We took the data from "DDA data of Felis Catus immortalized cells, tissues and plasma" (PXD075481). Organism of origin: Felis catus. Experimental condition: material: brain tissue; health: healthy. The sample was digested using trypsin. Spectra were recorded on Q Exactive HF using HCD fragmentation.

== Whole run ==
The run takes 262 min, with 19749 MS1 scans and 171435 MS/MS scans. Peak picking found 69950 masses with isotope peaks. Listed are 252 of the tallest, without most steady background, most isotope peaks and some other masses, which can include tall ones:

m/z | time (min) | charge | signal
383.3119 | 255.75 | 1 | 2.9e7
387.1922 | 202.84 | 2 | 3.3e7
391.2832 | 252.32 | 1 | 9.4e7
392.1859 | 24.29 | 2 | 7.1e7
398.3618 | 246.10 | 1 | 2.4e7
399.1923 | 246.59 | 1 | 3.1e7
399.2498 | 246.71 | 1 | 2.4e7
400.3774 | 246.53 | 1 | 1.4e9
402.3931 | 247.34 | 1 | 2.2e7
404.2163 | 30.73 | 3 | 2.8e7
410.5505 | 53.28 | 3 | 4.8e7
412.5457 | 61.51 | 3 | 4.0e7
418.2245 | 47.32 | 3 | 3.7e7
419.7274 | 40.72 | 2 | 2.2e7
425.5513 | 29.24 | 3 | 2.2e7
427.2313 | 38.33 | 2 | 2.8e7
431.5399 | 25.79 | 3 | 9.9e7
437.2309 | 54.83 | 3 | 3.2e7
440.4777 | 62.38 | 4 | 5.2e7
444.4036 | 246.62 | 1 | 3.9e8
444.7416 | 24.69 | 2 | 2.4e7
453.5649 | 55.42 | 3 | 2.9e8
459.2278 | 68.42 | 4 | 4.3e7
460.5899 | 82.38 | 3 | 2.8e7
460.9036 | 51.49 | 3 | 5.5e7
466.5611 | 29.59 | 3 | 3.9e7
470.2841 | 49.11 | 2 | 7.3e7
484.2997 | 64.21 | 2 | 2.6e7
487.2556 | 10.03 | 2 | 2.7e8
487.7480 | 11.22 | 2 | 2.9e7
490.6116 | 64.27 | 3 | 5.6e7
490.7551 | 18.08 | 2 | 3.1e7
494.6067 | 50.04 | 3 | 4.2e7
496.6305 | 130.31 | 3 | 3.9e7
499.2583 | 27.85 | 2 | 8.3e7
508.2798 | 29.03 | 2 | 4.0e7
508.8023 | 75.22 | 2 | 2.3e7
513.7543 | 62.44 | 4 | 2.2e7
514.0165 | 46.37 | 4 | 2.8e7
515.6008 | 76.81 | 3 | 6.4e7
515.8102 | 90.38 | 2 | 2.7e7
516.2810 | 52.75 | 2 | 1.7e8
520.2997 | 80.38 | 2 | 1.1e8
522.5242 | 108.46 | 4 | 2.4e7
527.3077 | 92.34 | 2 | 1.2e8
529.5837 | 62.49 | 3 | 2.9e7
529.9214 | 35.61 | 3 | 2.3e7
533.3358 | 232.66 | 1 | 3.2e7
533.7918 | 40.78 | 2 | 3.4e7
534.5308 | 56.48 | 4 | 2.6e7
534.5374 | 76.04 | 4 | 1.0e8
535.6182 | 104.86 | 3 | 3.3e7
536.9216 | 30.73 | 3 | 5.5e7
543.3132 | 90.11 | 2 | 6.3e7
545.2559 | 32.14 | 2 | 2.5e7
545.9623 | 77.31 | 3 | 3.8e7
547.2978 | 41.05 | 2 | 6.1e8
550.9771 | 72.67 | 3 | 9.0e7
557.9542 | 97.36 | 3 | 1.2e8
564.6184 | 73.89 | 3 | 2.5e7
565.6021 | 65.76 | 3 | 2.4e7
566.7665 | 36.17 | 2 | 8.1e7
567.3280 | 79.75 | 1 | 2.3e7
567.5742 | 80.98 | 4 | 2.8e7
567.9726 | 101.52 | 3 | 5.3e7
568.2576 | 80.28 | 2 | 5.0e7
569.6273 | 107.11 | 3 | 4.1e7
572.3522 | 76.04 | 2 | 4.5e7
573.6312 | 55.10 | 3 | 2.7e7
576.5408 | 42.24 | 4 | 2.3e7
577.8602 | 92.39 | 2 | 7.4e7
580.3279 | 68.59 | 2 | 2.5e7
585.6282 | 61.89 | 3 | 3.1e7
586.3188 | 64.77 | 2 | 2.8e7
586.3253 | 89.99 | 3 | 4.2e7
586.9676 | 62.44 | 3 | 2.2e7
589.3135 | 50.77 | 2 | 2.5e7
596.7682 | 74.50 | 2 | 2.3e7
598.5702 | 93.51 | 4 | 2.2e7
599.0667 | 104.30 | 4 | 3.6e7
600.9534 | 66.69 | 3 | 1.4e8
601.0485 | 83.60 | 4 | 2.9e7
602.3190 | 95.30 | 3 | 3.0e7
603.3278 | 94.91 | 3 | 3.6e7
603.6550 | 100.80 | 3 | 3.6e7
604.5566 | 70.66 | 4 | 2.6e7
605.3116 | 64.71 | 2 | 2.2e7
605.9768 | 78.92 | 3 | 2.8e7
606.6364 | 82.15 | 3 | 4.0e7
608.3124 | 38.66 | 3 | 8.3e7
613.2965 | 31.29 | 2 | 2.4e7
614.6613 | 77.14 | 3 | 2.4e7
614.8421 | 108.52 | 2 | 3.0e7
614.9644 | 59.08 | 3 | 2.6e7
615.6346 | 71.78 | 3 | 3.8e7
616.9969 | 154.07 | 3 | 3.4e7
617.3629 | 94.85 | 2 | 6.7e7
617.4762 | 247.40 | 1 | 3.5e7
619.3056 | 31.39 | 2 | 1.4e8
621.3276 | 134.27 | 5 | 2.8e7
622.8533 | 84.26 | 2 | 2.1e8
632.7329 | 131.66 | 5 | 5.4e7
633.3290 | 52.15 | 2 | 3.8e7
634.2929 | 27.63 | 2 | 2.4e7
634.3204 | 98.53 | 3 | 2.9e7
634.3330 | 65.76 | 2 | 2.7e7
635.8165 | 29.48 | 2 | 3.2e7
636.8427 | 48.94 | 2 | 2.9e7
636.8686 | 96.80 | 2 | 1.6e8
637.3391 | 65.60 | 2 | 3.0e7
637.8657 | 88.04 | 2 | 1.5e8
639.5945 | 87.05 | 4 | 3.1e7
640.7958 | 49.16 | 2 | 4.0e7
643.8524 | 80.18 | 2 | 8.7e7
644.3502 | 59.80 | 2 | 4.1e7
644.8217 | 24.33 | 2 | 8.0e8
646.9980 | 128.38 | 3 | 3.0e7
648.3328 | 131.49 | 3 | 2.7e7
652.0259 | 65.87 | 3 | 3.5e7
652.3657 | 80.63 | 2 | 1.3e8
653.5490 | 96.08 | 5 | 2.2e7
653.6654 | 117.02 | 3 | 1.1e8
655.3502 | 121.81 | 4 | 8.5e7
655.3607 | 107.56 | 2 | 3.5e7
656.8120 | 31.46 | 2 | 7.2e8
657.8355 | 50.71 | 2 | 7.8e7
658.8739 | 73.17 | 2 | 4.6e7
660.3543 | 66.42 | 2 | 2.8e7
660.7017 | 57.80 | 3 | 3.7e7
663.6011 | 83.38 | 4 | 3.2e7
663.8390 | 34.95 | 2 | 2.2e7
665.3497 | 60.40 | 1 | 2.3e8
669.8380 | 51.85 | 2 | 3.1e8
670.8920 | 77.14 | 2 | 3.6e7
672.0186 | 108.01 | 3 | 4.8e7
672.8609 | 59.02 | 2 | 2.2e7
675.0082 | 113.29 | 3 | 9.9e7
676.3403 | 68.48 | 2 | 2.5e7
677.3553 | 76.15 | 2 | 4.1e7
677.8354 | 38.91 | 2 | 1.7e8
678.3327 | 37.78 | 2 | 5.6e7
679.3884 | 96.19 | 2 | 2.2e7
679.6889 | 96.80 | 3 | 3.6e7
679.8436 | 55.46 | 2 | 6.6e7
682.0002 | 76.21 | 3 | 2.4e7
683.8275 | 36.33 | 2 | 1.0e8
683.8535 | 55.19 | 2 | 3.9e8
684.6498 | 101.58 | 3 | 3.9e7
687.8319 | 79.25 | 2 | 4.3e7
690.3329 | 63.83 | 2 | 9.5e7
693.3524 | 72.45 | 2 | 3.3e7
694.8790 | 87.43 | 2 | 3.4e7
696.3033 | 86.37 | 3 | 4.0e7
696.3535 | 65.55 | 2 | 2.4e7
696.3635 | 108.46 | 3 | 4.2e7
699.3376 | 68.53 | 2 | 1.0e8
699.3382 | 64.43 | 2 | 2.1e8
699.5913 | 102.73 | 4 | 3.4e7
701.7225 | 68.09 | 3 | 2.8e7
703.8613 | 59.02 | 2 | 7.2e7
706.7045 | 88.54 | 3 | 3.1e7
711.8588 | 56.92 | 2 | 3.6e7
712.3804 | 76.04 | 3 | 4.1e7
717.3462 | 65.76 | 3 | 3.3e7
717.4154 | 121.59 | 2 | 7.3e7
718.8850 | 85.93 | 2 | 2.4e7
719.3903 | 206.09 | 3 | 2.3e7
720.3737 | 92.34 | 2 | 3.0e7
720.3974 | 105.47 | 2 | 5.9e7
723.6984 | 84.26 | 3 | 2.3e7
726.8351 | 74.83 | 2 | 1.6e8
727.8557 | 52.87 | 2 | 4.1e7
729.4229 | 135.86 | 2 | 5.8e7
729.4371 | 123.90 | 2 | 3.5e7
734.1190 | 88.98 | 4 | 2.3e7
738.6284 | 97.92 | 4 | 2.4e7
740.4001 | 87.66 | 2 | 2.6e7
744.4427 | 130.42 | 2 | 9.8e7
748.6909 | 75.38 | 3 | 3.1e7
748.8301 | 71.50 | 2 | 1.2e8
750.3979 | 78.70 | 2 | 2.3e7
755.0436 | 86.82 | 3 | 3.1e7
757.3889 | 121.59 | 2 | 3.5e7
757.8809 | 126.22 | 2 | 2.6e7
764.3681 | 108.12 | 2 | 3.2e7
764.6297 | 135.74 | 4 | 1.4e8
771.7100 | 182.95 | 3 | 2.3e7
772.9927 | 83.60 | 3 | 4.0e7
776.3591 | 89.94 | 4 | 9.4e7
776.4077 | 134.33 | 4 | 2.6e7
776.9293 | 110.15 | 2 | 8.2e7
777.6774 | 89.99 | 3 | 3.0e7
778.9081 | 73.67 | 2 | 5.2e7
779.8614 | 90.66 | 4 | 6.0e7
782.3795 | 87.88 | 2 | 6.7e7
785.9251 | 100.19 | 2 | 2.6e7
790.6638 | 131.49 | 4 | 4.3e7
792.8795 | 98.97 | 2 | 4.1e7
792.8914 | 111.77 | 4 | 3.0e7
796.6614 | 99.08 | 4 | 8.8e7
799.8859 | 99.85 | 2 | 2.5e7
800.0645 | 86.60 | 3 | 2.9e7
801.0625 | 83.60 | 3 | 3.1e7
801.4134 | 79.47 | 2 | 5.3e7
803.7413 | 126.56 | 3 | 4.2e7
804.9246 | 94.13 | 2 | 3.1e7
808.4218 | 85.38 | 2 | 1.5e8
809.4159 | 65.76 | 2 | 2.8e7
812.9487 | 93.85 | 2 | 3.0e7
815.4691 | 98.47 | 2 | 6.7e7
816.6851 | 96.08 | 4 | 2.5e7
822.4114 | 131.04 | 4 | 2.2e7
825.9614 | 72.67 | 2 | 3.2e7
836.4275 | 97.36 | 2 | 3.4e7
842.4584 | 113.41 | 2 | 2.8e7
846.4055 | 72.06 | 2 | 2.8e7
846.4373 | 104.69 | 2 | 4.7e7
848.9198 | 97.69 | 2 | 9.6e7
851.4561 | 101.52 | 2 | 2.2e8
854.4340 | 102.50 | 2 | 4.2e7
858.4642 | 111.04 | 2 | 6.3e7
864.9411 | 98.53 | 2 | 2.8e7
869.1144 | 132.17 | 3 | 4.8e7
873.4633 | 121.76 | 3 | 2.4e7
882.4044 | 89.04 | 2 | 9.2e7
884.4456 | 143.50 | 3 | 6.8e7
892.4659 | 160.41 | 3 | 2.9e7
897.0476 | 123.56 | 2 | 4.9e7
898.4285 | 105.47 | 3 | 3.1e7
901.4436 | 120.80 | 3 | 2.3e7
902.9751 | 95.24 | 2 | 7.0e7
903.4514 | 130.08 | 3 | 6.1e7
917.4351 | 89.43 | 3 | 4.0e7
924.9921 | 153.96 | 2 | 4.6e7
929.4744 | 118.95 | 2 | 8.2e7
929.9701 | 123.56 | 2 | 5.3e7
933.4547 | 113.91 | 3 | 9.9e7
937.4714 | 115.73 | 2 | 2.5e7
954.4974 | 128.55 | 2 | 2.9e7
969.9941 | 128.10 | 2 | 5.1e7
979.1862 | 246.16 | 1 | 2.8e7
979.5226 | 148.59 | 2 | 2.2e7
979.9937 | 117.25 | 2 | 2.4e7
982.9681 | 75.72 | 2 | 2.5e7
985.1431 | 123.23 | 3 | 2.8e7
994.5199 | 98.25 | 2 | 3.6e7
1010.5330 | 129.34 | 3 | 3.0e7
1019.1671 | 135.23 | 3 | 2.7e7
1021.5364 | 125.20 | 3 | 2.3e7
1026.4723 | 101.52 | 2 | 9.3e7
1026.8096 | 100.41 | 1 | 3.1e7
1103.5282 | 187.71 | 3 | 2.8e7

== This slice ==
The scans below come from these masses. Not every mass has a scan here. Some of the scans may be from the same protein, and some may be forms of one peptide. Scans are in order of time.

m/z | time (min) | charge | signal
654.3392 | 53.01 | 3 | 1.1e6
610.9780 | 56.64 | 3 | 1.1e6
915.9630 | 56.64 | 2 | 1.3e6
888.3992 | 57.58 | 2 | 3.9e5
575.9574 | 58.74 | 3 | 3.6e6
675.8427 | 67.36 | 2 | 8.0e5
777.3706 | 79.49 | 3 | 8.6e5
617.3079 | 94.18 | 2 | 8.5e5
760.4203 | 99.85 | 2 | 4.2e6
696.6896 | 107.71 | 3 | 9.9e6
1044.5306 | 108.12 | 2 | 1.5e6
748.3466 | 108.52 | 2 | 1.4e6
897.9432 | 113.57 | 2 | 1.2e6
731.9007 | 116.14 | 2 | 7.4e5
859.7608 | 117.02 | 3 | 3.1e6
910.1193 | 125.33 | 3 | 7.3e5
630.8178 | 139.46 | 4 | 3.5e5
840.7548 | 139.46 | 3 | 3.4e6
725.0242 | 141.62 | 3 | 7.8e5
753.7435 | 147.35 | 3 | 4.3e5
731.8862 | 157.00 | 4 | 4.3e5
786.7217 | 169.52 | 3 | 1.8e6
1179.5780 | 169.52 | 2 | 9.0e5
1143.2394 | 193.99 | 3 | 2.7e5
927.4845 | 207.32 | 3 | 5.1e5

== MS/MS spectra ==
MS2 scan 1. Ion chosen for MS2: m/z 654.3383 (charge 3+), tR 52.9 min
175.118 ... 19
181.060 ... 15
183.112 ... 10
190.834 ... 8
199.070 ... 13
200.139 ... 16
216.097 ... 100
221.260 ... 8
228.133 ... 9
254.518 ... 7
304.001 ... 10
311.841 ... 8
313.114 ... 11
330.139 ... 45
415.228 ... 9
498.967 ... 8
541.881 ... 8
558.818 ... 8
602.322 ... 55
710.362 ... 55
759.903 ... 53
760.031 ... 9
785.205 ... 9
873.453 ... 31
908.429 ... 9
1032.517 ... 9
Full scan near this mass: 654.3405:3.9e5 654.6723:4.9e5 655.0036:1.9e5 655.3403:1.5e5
Matched peaks:
175.118	y1
415.228	y7++
558.818	y10++
602.322	y11++
710.362	y13++
759.903	y14++
873.453	y16++
216.097	b2
330.139	b3
199.070	b2-NH3
313.114	b3-NH3
200.139	int. NI-CO
228.133	int. NI
Ranked matches:
1. SQNIVTDSSSLNAEAIRR (0.90)
From: Spectrin beta chain (SPTBN1, A0ABI7VRP5)

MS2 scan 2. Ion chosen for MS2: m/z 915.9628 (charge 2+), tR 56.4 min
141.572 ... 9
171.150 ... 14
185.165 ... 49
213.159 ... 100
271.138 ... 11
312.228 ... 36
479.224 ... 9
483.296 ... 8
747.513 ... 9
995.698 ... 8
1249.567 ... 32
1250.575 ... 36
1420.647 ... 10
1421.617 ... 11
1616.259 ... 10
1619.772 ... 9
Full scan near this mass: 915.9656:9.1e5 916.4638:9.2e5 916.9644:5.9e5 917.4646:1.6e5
Matched peaks:
479.224	y4
1249.567	y11
213.159	b2
312.228	b3
185.165	a2
271.138	int. VGN
1250.575	y11 isotope
Ranked matches:
1. VIVVGNPANTNC(+57.02)LTAC(+57.02)K (0.90)
From: Malate dehydrogenase, cytoplasmic (MDH1, Q7YRU4)

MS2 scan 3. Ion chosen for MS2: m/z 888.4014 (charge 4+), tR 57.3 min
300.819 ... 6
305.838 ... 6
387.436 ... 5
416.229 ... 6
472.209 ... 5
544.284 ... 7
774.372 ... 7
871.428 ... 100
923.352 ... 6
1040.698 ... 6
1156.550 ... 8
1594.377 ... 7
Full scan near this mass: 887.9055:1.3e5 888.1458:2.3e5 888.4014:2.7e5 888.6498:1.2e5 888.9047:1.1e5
Matched peaks:
416.229	y4
544.284	y5
774.372	y7
871.428	y8
1156.550	y11
Ranked matches:
1. ASEEMESQQQWDTSKGEQVSQN(+0.98)GLPTEQGSPR isolated at M+1 (0.45)
2. ASEEMESQQQWDTSKGEQVSQNGLPTEQGSPR isolated at M+2 (0.10)
The extra dalton could be deamidation or an isotope peak.
From: Spectrin beta chain (SPTBN1, A0ABI7VRP5), if the peptide is right

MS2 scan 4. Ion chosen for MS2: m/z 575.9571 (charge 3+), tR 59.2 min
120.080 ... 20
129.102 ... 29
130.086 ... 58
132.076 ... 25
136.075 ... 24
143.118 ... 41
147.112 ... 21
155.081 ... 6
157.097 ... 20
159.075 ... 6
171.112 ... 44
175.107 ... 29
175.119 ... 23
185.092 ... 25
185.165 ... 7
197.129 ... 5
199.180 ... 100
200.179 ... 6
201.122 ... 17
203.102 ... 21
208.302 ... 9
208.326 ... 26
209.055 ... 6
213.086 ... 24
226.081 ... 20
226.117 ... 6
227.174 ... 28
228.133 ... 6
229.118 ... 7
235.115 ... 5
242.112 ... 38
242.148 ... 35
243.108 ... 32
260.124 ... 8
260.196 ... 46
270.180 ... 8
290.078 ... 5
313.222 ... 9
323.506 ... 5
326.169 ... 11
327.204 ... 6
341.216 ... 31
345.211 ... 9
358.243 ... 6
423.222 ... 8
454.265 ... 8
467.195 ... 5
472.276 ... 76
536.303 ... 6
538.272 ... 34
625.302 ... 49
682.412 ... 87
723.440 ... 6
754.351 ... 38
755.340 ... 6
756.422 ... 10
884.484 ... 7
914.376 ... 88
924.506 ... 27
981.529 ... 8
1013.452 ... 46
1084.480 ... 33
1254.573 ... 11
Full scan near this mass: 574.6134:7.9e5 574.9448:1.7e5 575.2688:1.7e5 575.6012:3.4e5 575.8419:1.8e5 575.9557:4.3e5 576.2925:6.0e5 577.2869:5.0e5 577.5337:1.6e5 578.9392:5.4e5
Matched peaks:
175.119	y1
538.272	y4
625.302	y5
754.351	y6
914.376	y7
1013.452	y8
1084.480	y9
1254.573	y11
203.102	b2
260.124	b3
472.276	b5
185.092	b2-H2O
242.112	b3-H2O
454.265	b5-H2O
175.107	a2
242.148	int. GLA
270.180	int. GLV
327.204	int. GLVG
341.216	int. VGLA
Ranked matches:
1. TTGLVGLAVC(+57.02)ESPHER (0.99)
From: NADH dehydrogenase [ubiquinone] 1 alpha subcomplex subunit 5 (NDUFA5, A0ABI7W182)

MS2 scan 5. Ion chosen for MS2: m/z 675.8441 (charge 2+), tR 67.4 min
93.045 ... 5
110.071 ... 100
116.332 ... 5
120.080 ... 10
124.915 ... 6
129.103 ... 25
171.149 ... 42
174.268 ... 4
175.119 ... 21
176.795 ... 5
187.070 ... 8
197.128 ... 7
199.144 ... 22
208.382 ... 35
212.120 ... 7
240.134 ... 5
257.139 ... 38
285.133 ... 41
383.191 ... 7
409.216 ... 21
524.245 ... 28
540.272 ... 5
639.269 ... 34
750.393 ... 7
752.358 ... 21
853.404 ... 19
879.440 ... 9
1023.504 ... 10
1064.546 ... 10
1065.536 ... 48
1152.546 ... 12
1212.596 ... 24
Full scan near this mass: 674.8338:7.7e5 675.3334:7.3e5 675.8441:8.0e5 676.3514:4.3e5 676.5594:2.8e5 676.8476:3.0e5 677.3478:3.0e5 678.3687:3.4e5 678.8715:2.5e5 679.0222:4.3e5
Matched peaks:
175.119	y1
409.216	y3
524.245	y4
639.269	y5
752.358	y6
853.404	y7
1023.504	y9
1152.546	y10
199.144	b2
171.149	a2
120.080	immonium F
Ranked matches:
1. VVEGLTIN(+0.98)DFSR (0.99)
From: Malate dehydrogenase, cytoplasmic (MDH1, Q7YRU4)

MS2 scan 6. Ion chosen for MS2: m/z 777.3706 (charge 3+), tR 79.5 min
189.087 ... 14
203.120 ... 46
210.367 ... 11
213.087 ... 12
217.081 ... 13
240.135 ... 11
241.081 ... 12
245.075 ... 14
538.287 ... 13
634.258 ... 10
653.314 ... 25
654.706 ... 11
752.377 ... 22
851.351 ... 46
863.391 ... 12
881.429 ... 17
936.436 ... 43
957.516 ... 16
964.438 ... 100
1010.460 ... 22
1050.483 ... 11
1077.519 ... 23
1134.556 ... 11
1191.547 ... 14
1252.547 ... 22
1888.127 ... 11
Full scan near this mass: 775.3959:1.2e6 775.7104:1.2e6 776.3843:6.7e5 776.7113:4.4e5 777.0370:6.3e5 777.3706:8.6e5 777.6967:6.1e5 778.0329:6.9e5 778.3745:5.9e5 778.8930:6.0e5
Matched peaks:
538.287	y4
653.314	y5
752.377	y6
881.429	y7
1010.460	y8
1252.547	y11
217.081	b2
851.351	b7
964.438	b8
1077.519	b9
1134.556	b10
1191.547	b11
634.258	b5-NH3
189.087	a2
936.436	a8
245.075	int. DE
Ranked matches:
1. SEYDREALLGGQEEVDEYVK isolated at M+1 (0.99)
From: EF-hand domain-containing protein (RCN2, A0ABI7YAS5)

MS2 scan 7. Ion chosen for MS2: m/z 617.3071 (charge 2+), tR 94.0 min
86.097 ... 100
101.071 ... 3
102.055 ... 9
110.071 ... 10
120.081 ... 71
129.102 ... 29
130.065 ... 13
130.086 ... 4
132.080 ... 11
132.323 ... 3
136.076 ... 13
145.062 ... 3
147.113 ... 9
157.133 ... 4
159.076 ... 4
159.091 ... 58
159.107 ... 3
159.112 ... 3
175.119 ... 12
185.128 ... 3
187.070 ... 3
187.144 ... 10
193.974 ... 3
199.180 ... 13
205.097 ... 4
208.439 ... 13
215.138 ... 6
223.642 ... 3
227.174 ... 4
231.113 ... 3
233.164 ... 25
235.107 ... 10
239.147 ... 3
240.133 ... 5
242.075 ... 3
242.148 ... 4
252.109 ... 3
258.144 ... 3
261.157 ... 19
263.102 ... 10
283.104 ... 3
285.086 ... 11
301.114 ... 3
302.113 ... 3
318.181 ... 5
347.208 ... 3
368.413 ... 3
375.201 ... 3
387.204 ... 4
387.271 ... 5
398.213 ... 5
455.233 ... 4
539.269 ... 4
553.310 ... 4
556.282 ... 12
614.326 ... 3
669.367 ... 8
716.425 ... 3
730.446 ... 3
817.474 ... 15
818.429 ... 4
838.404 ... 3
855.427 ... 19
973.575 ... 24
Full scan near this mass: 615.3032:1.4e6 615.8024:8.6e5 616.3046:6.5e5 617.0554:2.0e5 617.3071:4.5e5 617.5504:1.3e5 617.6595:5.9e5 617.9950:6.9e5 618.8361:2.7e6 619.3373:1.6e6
Matched peaks:
147.113	y1
261.157	y2
318.181	y3
375.201	y4
818.429	y8
159.076	b2
129.102	y1-H2O
130.086	y1-NH3
86.097	immonium L/I
102.055	immonium E
Ranked matches:
1. TGEKVC(+57.02)ALGGNK (0.50)
From: WD repeat domain 1 (WDR1, A0ABI7ZXA9), if the peptide is right

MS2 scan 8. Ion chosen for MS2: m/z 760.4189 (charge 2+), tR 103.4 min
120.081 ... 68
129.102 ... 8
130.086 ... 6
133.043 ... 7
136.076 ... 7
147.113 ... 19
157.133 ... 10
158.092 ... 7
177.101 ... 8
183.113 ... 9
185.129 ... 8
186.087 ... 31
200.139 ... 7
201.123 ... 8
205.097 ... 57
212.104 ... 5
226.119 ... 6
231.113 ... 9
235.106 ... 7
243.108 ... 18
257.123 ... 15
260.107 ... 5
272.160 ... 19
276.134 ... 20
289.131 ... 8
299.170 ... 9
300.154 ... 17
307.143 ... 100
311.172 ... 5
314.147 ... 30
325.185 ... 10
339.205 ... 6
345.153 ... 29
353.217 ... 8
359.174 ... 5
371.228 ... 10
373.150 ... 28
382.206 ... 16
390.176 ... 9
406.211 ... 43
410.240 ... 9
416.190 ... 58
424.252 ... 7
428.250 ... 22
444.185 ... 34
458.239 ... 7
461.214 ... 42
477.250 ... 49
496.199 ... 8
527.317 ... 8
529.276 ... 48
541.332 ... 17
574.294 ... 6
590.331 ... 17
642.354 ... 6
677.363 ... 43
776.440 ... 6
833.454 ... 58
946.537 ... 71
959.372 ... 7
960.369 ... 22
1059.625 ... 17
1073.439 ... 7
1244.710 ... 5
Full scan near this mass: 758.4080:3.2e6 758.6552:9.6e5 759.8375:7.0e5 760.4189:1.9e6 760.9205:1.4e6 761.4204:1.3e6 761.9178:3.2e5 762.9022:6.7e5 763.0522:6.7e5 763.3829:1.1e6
Matched peaks:
147.113	y1
307.143	y2
406.211	y3
477.250	y4
590.331	y5
677.363	y6
776.440	y7
833.454	y8
946.537	y9
1059.625	y10
1244.710	y12
205.097	b2
276.134	b3
390.176	b4
461.214	b5
574.294	b6
129.102	y1-H2O
130.086	y1-NH3
289.131	y2-H2O
373.150	b4-NH3
444.185	b5-NH3
177.101	a2
157.133	int. AI-CO
158.092	int. AN-CO
183.113	int. SL-H2O
185.129	int. AI
186.087	int. AN
201.123	int. SL
243.108	int. GAN
257.123	int. ANA
260.107	int. VC(+57.02)
272.160	int. SLA
299.170	int. NAI
314.147	int. GANA
371.228	int. VSLA
120.081	immonium F
133.043	immonium C(cam)
Ranked matches:
1. FGANAILGVSLAVC(+57.02)K (0.99)
From: phosphopyruvate hydratase (ENO2, A0ABI7YLD6)

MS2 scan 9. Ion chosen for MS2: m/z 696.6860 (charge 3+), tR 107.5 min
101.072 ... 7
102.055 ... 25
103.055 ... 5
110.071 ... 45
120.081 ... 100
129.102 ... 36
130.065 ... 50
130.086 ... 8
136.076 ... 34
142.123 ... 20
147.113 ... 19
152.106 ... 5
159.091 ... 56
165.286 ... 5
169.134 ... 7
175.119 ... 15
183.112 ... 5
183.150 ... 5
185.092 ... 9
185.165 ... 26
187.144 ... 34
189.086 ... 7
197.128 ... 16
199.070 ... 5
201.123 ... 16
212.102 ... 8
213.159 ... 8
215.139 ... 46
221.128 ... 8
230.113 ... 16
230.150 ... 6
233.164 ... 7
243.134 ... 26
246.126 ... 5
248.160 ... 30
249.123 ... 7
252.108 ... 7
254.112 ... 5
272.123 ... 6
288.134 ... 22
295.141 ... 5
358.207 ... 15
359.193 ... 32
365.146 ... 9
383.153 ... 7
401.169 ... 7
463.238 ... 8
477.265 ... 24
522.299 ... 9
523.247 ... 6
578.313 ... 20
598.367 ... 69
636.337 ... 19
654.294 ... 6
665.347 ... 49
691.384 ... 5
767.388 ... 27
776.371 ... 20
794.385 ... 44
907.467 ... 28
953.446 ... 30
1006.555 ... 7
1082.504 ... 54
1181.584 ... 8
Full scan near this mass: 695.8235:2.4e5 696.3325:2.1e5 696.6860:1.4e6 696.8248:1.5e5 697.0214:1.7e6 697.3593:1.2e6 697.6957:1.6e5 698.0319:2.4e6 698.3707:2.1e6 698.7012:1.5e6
Matched peaks:
147.113	y1
248.160	y2
477.265	y4
578.313	y5
665.347	y6
794.385	y7
907.467	y8
1006.555	y9
215.139	b2
522.299	b5
636.337	b6
767.388	b7
1082.504	b9
1181.584	b10
129.102	y1-H2O
130.086	y1-NH3
230.150	y2-H2O
358.207	y3-H2O
359.193	y3-NH3
776.371	y7-H2O
197.128	b2-H2O
187.144	a2
185.165	int. VL-CO
189.086	int. ST
212.102	int. TQ-H2O
213.159	int. VL
230.113	int. TQ
243.134	int. LE
252.108	int. HN
101.072	immonium Q
102.055	immonium E
110.071	immonium H
159.091	immonium W
Ranked matches:
1. LTGLHNMWEVLESTTQTK (0.99)
From: Spectrin beta chain (SPTBN1, A0ABI7VRP5)

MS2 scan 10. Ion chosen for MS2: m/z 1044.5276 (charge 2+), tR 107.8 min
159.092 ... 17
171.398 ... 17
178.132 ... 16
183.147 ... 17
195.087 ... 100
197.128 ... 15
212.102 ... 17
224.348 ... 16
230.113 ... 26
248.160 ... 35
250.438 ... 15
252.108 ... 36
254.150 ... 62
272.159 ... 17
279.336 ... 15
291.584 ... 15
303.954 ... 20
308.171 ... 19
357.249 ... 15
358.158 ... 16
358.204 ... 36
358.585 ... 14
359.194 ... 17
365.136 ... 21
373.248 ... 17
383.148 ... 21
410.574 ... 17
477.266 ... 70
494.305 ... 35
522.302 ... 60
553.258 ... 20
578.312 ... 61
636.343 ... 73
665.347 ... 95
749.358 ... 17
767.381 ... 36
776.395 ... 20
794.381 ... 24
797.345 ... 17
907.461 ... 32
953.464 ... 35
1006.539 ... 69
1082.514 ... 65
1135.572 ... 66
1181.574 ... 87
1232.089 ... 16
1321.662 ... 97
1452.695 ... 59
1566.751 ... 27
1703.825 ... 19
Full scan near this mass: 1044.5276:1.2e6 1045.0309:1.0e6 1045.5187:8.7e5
The same neutral mass as scan 9, at another charge and at about the same time. Recurring here: scan 9's b10, y2, y4, y5, y6, y7, y8 and y9.
Matched peaks:
248.160	y2
477.266	y4
578.312	y5
665.347	y6
794.381	y7
907.461	y8
1006.539	y9
1135.572	y10
1321.662	y11
1452.695	y12
1566.751	y13
1703.825	y14
272.159	b3
522.302	b5
636.343	b6
767.381	b7
953.464	b8
1082.514	b9
1181.574	b10
358.204	y3-H2O
359.194	y3-NH3
197.128	b2-H2O
254.150	b3-H2O
494.305	a5
212.102	int. TQ-H2O
230.113	int. TQ
252.108	int. HN
308.171	int. GLH
383.148	int. HNM
159.092	immonium W
Ranked matches:
1. LTGLHNMWEVLESTTQTK (0.99)
From: Spectrin beta chain (SPTBN1, A0ABI7VRP5)

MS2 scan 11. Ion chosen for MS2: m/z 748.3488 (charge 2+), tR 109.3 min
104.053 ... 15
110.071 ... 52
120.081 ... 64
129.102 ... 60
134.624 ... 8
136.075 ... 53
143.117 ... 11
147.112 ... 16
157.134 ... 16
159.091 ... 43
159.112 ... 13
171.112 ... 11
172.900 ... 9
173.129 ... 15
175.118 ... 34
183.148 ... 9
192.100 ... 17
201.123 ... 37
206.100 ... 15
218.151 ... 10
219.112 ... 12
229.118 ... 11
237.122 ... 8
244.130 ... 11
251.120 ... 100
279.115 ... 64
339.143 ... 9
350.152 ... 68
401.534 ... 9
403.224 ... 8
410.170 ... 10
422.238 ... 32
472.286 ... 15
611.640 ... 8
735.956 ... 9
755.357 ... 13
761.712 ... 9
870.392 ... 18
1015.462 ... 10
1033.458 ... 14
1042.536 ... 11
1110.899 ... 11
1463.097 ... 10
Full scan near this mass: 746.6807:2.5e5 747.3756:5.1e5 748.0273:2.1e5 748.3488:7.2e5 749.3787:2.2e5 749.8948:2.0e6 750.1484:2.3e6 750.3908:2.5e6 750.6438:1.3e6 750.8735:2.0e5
Matched peaks:
147.112	y1
218.151	y2
422.238	y4
870.392	y8
1033.458	y9
279.115	b2
350.152	b3
129.102	y1-H2O
201.123	y2-NH3
251.120	a2
219.112	int. FA
104.053	immonium M
120.081	immonium F
136.075	immonium Y
Ranked matches:
1. MFAIYDGFEGFAK (0.99)
From: ATP-dependent 6-phosphofructokinase (PFKP, A0ABI7YTJ9)

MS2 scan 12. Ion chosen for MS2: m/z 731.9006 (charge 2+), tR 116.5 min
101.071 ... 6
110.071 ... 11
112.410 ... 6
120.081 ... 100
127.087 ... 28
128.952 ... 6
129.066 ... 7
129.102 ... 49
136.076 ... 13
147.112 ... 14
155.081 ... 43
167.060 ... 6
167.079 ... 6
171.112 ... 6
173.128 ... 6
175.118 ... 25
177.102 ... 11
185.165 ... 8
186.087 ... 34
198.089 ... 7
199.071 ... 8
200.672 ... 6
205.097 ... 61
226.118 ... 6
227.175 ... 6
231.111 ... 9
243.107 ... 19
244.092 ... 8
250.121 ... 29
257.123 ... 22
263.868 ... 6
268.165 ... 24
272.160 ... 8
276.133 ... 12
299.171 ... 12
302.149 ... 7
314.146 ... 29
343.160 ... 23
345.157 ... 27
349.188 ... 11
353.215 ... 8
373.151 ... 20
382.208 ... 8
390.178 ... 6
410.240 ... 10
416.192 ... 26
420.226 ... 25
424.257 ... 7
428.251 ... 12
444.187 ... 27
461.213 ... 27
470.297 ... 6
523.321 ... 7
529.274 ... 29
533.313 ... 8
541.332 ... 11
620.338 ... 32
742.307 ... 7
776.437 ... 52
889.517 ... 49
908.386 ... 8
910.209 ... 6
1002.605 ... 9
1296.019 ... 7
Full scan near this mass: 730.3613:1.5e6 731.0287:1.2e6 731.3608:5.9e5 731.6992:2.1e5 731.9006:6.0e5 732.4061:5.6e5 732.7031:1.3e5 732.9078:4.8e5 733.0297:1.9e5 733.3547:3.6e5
Relative to scan 8, this peptide measures about 57.04 Da lighter. The peaks in common include scan 8's b2, b3, b4, b5 and y1. Shifted by that mass: that scan's y6 to 620.338, y9 to 889.517, y10 to 1002.605.
Matched peaks:
147.112	y1
250.121	y2
349.188	y3
420.226	y4
533.313	y5
620.338	y6
776.437	y8
889.517	y9
1002.605	y10
205.097	b2
276.133	b3
390.178	b4
461.213	b5
129.102	y1-H2O
373.151	b4-NH3
444.187	b5-NH3
177.102	a2
101.071	int. GA-CO
129.066	int. GA
171.112	int. LG
186.087	int. AN
227.175	int. IL
243.107	int. GAN
257.123	int. ANA
272.160	int. SLA
299.171	int. NAI
314.146	int. GANA
120.081	immonium F
Ranked matches:
1. FGANAILGVSLAVCK (0.99)
From: phosphopyruvate hydratase (ENO2, A0ABI7YLD6)

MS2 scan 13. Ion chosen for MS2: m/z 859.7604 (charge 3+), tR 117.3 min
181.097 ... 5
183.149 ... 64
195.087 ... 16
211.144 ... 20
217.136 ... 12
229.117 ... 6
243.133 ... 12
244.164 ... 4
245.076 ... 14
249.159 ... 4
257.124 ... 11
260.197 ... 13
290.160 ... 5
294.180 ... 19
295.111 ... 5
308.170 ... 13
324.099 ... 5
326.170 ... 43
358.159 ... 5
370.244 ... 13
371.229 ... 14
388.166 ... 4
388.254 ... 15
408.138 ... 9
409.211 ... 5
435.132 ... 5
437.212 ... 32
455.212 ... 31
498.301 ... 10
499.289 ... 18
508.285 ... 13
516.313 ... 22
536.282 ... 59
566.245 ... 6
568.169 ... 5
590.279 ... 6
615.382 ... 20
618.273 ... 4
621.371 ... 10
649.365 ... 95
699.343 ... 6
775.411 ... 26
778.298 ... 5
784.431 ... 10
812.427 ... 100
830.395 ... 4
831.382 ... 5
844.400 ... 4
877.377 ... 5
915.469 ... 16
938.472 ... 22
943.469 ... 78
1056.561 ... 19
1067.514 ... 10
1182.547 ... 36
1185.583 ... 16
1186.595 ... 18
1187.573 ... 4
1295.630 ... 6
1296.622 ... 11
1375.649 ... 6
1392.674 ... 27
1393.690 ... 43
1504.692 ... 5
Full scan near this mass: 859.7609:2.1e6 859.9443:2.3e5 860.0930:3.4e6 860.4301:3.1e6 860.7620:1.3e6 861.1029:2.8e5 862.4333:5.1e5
Matched peaks:
260.197	y2
388.254	y3
516.313	y4
615.382	y5
775.411	y6
938.472	y7
1067.514	y8
1182.547	y9
1295.630	y10
1392.674	y11
195.087	b2
308.170	b3
437.212	b4
536.282	b5
649.365	b6
812.427	b7
943.469	b8
1056.561	b9
1185.583	b10
370.244	y3-H2O
371.229	y3-NH3
498.301	y4-H2O
499.289	y4-NH3
1375.649	y11-NH3
1504.692	y12-NH3
290.160	b3-H2O
508.285	a5
621.371	a6
784.431	a7
915.469	a8
183.149	int. PI-CO
211.144	int. PI
229.117	int. EV
243.133	int. LE
245.076	int. DE
257.124	int. QQ
295.111	int. YM
324.099	int. YC(+57.02)
326.170	int. PID
358.159	int. IDE
388.166	int. C(+57.02)VQ
408.138	int. DEY
455.212	int. EPID
568.169	int. DEYC(+57.02)
618.273	int. PIDEY
1186.595	b10 isotope
Ranked matches:
1. HGLEVIYMIEPIDEYC(+57.02)VQQLK (0.99)
From: Heat shock protein 90 alpha family class A member 1 (HSP90AA1, A0ABI7XXT9)

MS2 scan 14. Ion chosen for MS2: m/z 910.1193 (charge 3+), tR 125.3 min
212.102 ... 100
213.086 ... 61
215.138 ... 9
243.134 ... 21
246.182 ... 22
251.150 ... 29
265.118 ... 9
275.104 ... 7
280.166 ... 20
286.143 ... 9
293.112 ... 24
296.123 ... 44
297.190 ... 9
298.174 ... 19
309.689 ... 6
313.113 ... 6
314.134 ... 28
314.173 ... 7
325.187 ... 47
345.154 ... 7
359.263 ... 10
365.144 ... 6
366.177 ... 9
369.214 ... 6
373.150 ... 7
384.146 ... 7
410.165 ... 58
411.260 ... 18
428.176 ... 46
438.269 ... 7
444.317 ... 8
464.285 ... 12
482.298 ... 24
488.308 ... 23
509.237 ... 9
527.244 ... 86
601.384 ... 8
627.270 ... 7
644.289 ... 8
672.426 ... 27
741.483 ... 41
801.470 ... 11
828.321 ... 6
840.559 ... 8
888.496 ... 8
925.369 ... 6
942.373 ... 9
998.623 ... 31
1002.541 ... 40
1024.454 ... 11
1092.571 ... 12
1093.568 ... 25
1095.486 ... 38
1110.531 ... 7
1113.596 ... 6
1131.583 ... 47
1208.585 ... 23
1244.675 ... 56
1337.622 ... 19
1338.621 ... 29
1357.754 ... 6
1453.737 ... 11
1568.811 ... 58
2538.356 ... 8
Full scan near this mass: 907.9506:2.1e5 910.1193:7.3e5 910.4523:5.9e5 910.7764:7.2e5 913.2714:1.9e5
Matched peaks:
246.182	y2
359.263	y3
488.308	y4
601.384	y5
672.426	y6
801.470	y7
888.496	y8
1002.541	y9
1131.583	y10
1244.675	y11
1357.754	y12
213.086	b2
314.134	b3
428.176	b4
527.244	b5
942.373	b10
296.123	b3-H2O
410.165	b4-H2O
509.237	b5-H2O
286.143	a3
212.102	int. PN
215.138	int. LE-CO
243.134	int. LE
325.187	int. PNI
438.269	int. PNIL
Ranked matches:
1. (+26.02)-DATNVGDEGGFAPNILENSEALELVK (0.90)
From: phosphopyruvate hydratase (ENO2, A0ABI7YLD6)

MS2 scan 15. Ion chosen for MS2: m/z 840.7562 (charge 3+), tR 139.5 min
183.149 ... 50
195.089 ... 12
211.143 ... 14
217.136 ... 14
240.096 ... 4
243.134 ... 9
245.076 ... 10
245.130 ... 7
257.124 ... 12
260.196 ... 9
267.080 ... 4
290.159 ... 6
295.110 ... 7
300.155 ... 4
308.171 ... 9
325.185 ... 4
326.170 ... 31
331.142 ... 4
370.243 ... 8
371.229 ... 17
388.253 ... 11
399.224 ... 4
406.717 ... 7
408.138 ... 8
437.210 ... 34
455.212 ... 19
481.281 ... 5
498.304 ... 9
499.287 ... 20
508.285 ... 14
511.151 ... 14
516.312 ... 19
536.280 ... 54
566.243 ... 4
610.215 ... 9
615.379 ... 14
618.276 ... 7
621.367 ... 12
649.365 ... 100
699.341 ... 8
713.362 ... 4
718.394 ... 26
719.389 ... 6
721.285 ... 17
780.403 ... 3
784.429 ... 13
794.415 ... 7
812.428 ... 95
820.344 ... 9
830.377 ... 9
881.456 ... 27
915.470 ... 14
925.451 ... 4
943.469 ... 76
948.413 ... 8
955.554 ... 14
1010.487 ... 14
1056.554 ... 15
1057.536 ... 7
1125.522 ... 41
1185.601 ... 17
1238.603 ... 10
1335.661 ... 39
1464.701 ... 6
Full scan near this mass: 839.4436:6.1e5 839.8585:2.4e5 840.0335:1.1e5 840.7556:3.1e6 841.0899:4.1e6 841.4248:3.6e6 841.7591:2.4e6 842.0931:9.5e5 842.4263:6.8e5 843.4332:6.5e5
Relative to scan 13, the neutral mass is about 57.01 Da lighter. Recurring here: scan 13's b7, b8, b9, b10, y2, y3, y4 and y5. Shifted by that mass: scan 13's y6 to 718.394, y7 to 881.456, y8 to 1010.487, y9 to 1125.522, y10 to 1238.603.
Matched peaks:
260.196	y2
388.253	y3
516.312	y4
615.379	y5
718.394	y6
881.456	y7
1010.487	y8
1125.522	y9
1238.603	y10
1335.661	y11
1464.701	y12
195.089	b2
308.171	b3
437.210	b4
536.280	b5
649.365	b6
325.185	b6++
812.428	b7
406.717	b7++
943.469	b8
1056.554	b9
1185.601	b10
370.243	y3-H2O
371.229	y3-NH3
498.304	y4-H2O
499.287	y4-NH3
290.159	b3-H2O
794.415	b7-H2O
925.451	b8-H2O
508.285	a5
621.367	a6
784.429	a7
915.470	a8
183.149	int. PI-CO
211.143	int. PI
217.136	int. MI-CO
243.134	int. LE
245.076	int. DE
245.130	int. MI
257.124	int. QQ
267.080	int. YC
295.110	int. YM
300.155	int. GLE
326.170	int. PID
331.142	int. CVQ
399.224	int. GLEV
408.138	int. DEY
455.212	int. EPID
511.151	int. DEYC
618.276	int. PIDEY
721.285	int. PIDEYC
Ranked matches:
1. HGLEVIYMIEPIDEYCVQQLK (0.99)
From: Heat shock protein 90 alpha family class A member 1 (HSP90AA1, A0ABI7XXT9)

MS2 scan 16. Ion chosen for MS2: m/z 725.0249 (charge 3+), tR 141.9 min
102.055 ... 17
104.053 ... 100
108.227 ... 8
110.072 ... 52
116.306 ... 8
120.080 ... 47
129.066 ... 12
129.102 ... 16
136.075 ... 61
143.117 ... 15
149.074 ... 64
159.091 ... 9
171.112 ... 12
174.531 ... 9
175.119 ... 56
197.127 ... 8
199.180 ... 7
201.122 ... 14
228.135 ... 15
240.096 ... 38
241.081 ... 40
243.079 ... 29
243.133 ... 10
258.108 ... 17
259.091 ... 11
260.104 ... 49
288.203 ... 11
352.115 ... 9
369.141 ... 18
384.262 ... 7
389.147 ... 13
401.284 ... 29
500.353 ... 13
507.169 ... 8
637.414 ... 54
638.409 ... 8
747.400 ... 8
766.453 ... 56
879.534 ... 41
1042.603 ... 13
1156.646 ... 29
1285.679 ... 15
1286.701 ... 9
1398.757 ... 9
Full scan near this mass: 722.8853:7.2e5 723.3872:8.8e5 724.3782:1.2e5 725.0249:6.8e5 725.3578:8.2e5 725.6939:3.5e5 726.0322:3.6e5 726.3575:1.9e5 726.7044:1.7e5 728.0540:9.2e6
Matched peaks:
175.119	y1
288.203	y2
401.284	y3
500.353	y4
637.414	y5
766.453	y6
879.534	y7
1042.603	y8
1156.646	y9
1285.679	y10
1398.757	y11
260.104	b2
389.147	b3
384.262	y3-NH3
243.079	b2-NH3
240.096	int. QE-H2O
241.081	int. EE-H2O
243.133	int. EL
258.108	int. QE
259.091	int. EE
102.055	immonium E
104.053	immonium M
110.072	immonium H
136.075	immonium Y
Ranked matches:
1. MQEQEELENYIEHVLLR (0.99)
From: VGF nerve growth factor inducible (VGF, A0ABI7W9E0)

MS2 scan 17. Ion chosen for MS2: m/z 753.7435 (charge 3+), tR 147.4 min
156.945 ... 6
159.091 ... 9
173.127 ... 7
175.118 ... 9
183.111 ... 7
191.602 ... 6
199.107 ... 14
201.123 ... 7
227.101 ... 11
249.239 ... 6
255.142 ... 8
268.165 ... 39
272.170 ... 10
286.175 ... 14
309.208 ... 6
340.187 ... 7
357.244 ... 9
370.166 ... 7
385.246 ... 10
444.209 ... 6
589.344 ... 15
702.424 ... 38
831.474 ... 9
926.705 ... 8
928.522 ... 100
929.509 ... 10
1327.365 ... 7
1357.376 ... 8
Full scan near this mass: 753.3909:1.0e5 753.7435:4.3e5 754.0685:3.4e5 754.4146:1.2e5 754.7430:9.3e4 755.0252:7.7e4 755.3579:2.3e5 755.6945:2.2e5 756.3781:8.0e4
Matched peaks:
175.118	y1
272.170	y2
589.344	y5
702.424	y6
831.474	y7
928.522	y8
286.175	b3
385.246	b4
255.142	y2-NH3
268.165	b3-H2O
173.127	int. SL-CO
183.111	int. SL-H2O
199.107	int. PE-CO
201.123	int. SL
227.101	int. PE
340.187	int. PEL
444.209	int. DSLQ
Ranked matches:
1. ATLVLDSLQDFQPELFGLPR (0.90)
From: Pseudouridine 5'-phosphatase (PUDP, A0ABI7VXN7)

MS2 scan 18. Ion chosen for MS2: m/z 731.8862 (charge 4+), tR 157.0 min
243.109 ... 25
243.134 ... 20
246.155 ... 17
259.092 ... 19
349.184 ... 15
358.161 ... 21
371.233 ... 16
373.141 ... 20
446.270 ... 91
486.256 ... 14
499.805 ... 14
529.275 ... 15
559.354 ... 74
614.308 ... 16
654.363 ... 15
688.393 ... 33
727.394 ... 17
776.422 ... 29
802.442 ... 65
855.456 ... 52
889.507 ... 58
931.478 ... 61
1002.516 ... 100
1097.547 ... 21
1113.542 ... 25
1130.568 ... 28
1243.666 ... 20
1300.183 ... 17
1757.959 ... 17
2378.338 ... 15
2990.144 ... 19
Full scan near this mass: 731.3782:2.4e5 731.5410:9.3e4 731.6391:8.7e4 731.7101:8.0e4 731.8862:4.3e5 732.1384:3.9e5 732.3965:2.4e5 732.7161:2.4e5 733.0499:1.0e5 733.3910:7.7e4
Matched peaks:
246.155	y2
446.270	y4
559.354	y5
688.393	y6
802.442	y7
931.478	y8
1002.516	y9
1130.568	y10
1243.666	y11
371.233	b3
486.256	b4
614.308	b5
727.394	b6
855.456	b7
1097.547	b10
1113.542	y10-NH3
243.109	int. QGG
243.134	int. LE
259.092	int. EE
358.161	int. LED
Ranked matches:
1. KLEDQLQGGQLEEVILQAENELSLAR isolated at M+1 (0.98)
From: NADH dehydrogenase [ubiquinone] 1 alpha subcomplex subunit 5 (NDUFA5, A0ABI7W182)

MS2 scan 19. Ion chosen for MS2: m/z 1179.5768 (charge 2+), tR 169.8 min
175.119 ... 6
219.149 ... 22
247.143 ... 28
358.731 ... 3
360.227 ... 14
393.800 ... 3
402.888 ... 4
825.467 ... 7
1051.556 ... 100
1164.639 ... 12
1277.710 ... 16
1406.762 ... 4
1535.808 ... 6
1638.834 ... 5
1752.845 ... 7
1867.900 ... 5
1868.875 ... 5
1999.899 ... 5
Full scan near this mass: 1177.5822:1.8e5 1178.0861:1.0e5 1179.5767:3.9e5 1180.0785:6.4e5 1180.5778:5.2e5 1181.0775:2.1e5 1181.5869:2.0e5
Matched peaks:
175.119	y1
825.467	y6
1051.556	y8
1164.639	y9
1277.710	y10
1406.762	y11
1535.808	y12
1638.834	y13
1752.845	y14
1867.900	y15
247.143	b2
360.227	b3
219.149	a2
Ranked matches:
1. VFIMDNCEELIPEYLNFIR (0.99)
From: Heat shock protein 90 alpha family class A member 1 (HSP90AA1, A0ABI7XXT9)

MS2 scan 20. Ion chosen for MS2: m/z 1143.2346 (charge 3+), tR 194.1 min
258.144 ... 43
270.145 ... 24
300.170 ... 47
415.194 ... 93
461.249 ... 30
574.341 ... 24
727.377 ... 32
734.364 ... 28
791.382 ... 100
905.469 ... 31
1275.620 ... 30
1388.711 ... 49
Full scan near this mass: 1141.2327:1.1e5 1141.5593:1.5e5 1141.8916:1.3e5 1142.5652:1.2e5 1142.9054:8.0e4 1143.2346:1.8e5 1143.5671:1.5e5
Matched peaks:
461.249	y3
574.341	y4
734.364	y5
791.382	y6
1275.620	y10
1388.711	y11
300.170	b2
415.194	b3
727.377	b6
258.144	y2-NH3
Ranked matches:
1. IWDVNVNSVVSTFTMGSTVLDQQLGC(+57.02)LWQK isolated at M+2 (0.80)
2. IWDVNVN(+0.98)SVVSTFTMGSTVLDQQLGC(+57.02)LWQK isolated at M+1 (0.10)
The extra dalton could be deamidation or an isotope peak.
From: WD repeat domain 1 (WDR1, A0ABI7ZXA9)

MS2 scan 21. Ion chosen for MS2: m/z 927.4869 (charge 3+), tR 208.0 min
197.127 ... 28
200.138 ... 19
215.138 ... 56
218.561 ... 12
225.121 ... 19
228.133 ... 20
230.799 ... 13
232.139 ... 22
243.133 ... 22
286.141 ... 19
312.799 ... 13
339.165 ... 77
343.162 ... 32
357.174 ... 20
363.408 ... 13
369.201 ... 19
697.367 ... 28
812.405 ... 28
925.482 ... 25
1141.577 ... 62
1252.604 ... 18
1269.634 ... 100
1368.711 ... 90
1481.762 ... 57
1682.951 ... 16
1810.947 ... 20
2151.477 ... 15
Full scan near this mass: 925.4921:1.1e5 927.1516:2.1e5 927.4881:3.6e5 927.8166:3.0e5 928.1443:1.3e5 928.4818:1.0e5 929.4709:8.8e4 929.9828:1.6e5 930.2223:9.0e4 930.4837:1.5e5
Matched peaks:
697.367	y6
812.405	y7
1368.711	y12
343.162	b3
Ranked matches:
1. ENVIMTQILPC(+57.02)IKELVSDAN(+0.98)QHVK (0.35)
2. ENVIMTQILPC(+57.02)IKELVSDANQ(+0.98)HVK (0.10)
The doubt is over which residue is modified.
From: Protein phosphatase 2 scaffold subunit Aalpha (PPP2R1A, A0ABI8AHV3), if the peptide is right

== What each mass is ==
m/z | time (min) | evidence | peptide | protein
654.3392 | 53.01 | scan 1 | SQNIVTDSSSLNAEAIRR | SPTBN1
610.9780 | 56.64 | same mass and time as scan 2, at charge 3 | VIVVGNPANTNC(+57.02)LTAC(+57.02)K | MDH1
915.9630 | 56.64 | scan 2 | VIVVGNPANTNC(+57.02)LTAC(+57.02)K | MDH1
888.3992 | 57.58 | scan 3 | ASEEMESQQQWDTSKGEQVSQN(+0.98)GLPTEQGSPR isolated at M+1 (only a guess) | SPTBN1, if the peptide is right
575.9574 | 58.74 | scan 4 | TTGLVGLAVC(+57.02)ESPHER | NDUFA5
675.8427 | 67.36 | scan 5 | VVEGLTIN(+0.98)DFSR | MDH1
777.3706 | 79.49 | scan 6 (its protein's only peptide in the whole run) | SEYDREALLGGQEEVDEYVK isolated at M+1 | RCN2 (rests on one peptide)
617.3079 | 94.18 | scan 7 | TGEKVC(+57.02)ALGGNK (uncertain) | WDR1, if the peptide is right
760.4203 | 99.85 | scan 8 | FGANAILGVSLAVC(+57.02)K | ENO2
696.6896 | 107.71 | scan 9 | LTGLHNMWEVLESTTQTK | SPTBN1
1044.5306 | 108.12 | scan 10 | LTGLHNMWEVLESTTQTK | SPTBN1
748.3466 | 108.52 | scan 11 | MFAIYDGFEGFAK | PFKP
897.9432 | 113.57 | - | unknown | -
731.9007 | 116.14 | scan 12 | FGANAILGVSLAVCK | ENO2
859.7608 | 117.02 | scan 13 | HGLEVIYMIEPIDEYC(+57.02)VQQLK | HSP90AA1
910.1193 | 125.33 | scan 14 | (+26.02)-DATNVGDEGGFAPNILENSEALELVK | ENO2
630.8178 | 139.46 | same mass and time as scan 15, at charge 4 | HGLEVIYMIEPIDEYCVQQLK | HSP90AA1
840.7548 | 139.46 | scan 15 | HGLEVIYMIEPIDEYCVQQLK | HSP90AA1
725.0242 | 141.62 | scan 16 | MQEQEELENYIEHVLLR | VGF
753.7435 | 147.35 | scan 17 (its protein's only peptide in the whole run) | ATLVLDSLQDFQPELFGLPR | PUDP (rests on one peptide)
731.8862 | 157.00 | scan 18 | KLEDQLQGGQLEEVILQAENELSLAR isolated at M+1 | NDUFA5
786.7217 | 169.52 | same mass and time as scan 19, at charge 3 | VFIMDNCEELIPEYLNFIR | HSP90AA1
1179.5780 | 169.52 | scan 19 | VFIMDNCEELIPEYLNFIR | HSP90AA1
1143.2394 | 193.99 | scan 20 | IWDVNVNSVVSTFTMGSTVLDQQLGC(+57.02)LWQK isolated at M+2 (uncertain) | WDR1
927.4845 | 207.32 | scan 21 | ENVIMTQILPC(+57.02)IKELVSDAN(+0.98)QHVK (only a guess) | PPP2R1A, if the peptide is right

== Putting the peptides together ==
- Scans 1, 9 and 10: 2 peptides of Spectrin beta chain (SPTBN1, A0ABI7VRP5). These scans cover residues 1342-1359 and 1535-1552 of its 2351 residues. Scan 3 may belong here too.
- Scans 2 and 5: 2 peptides of Malate dehydrogenase, cytoplasmic (MDH1, Q7YRU4). These scans cover residues 126-142 and 299-310 of its 334 residues.
- Scans 4 and 18: 2 peptides of NADH dehydrogenase [ubiquinone] 1 alpha subcomplex subunit 5 (NDUFA5, A0ABI7W182). These scans cover residues 8-23 and 67-92 of its 117 residues.
- Scans 8, 12 and 14: 2 peptides of phosphopyruvate hydratase (ENO2, A0ABI7YLD6). These scans cover residues 139-153 and 236-261 of its 467 residues.
- Scans 13, 15 and 19: 2 peptides of Heat shock protein 90 alpha family class A member 1 (HSP90AA1, A0ABI7XXT9). These scans cover residues 424-442 and 570-590 of its 788 residues.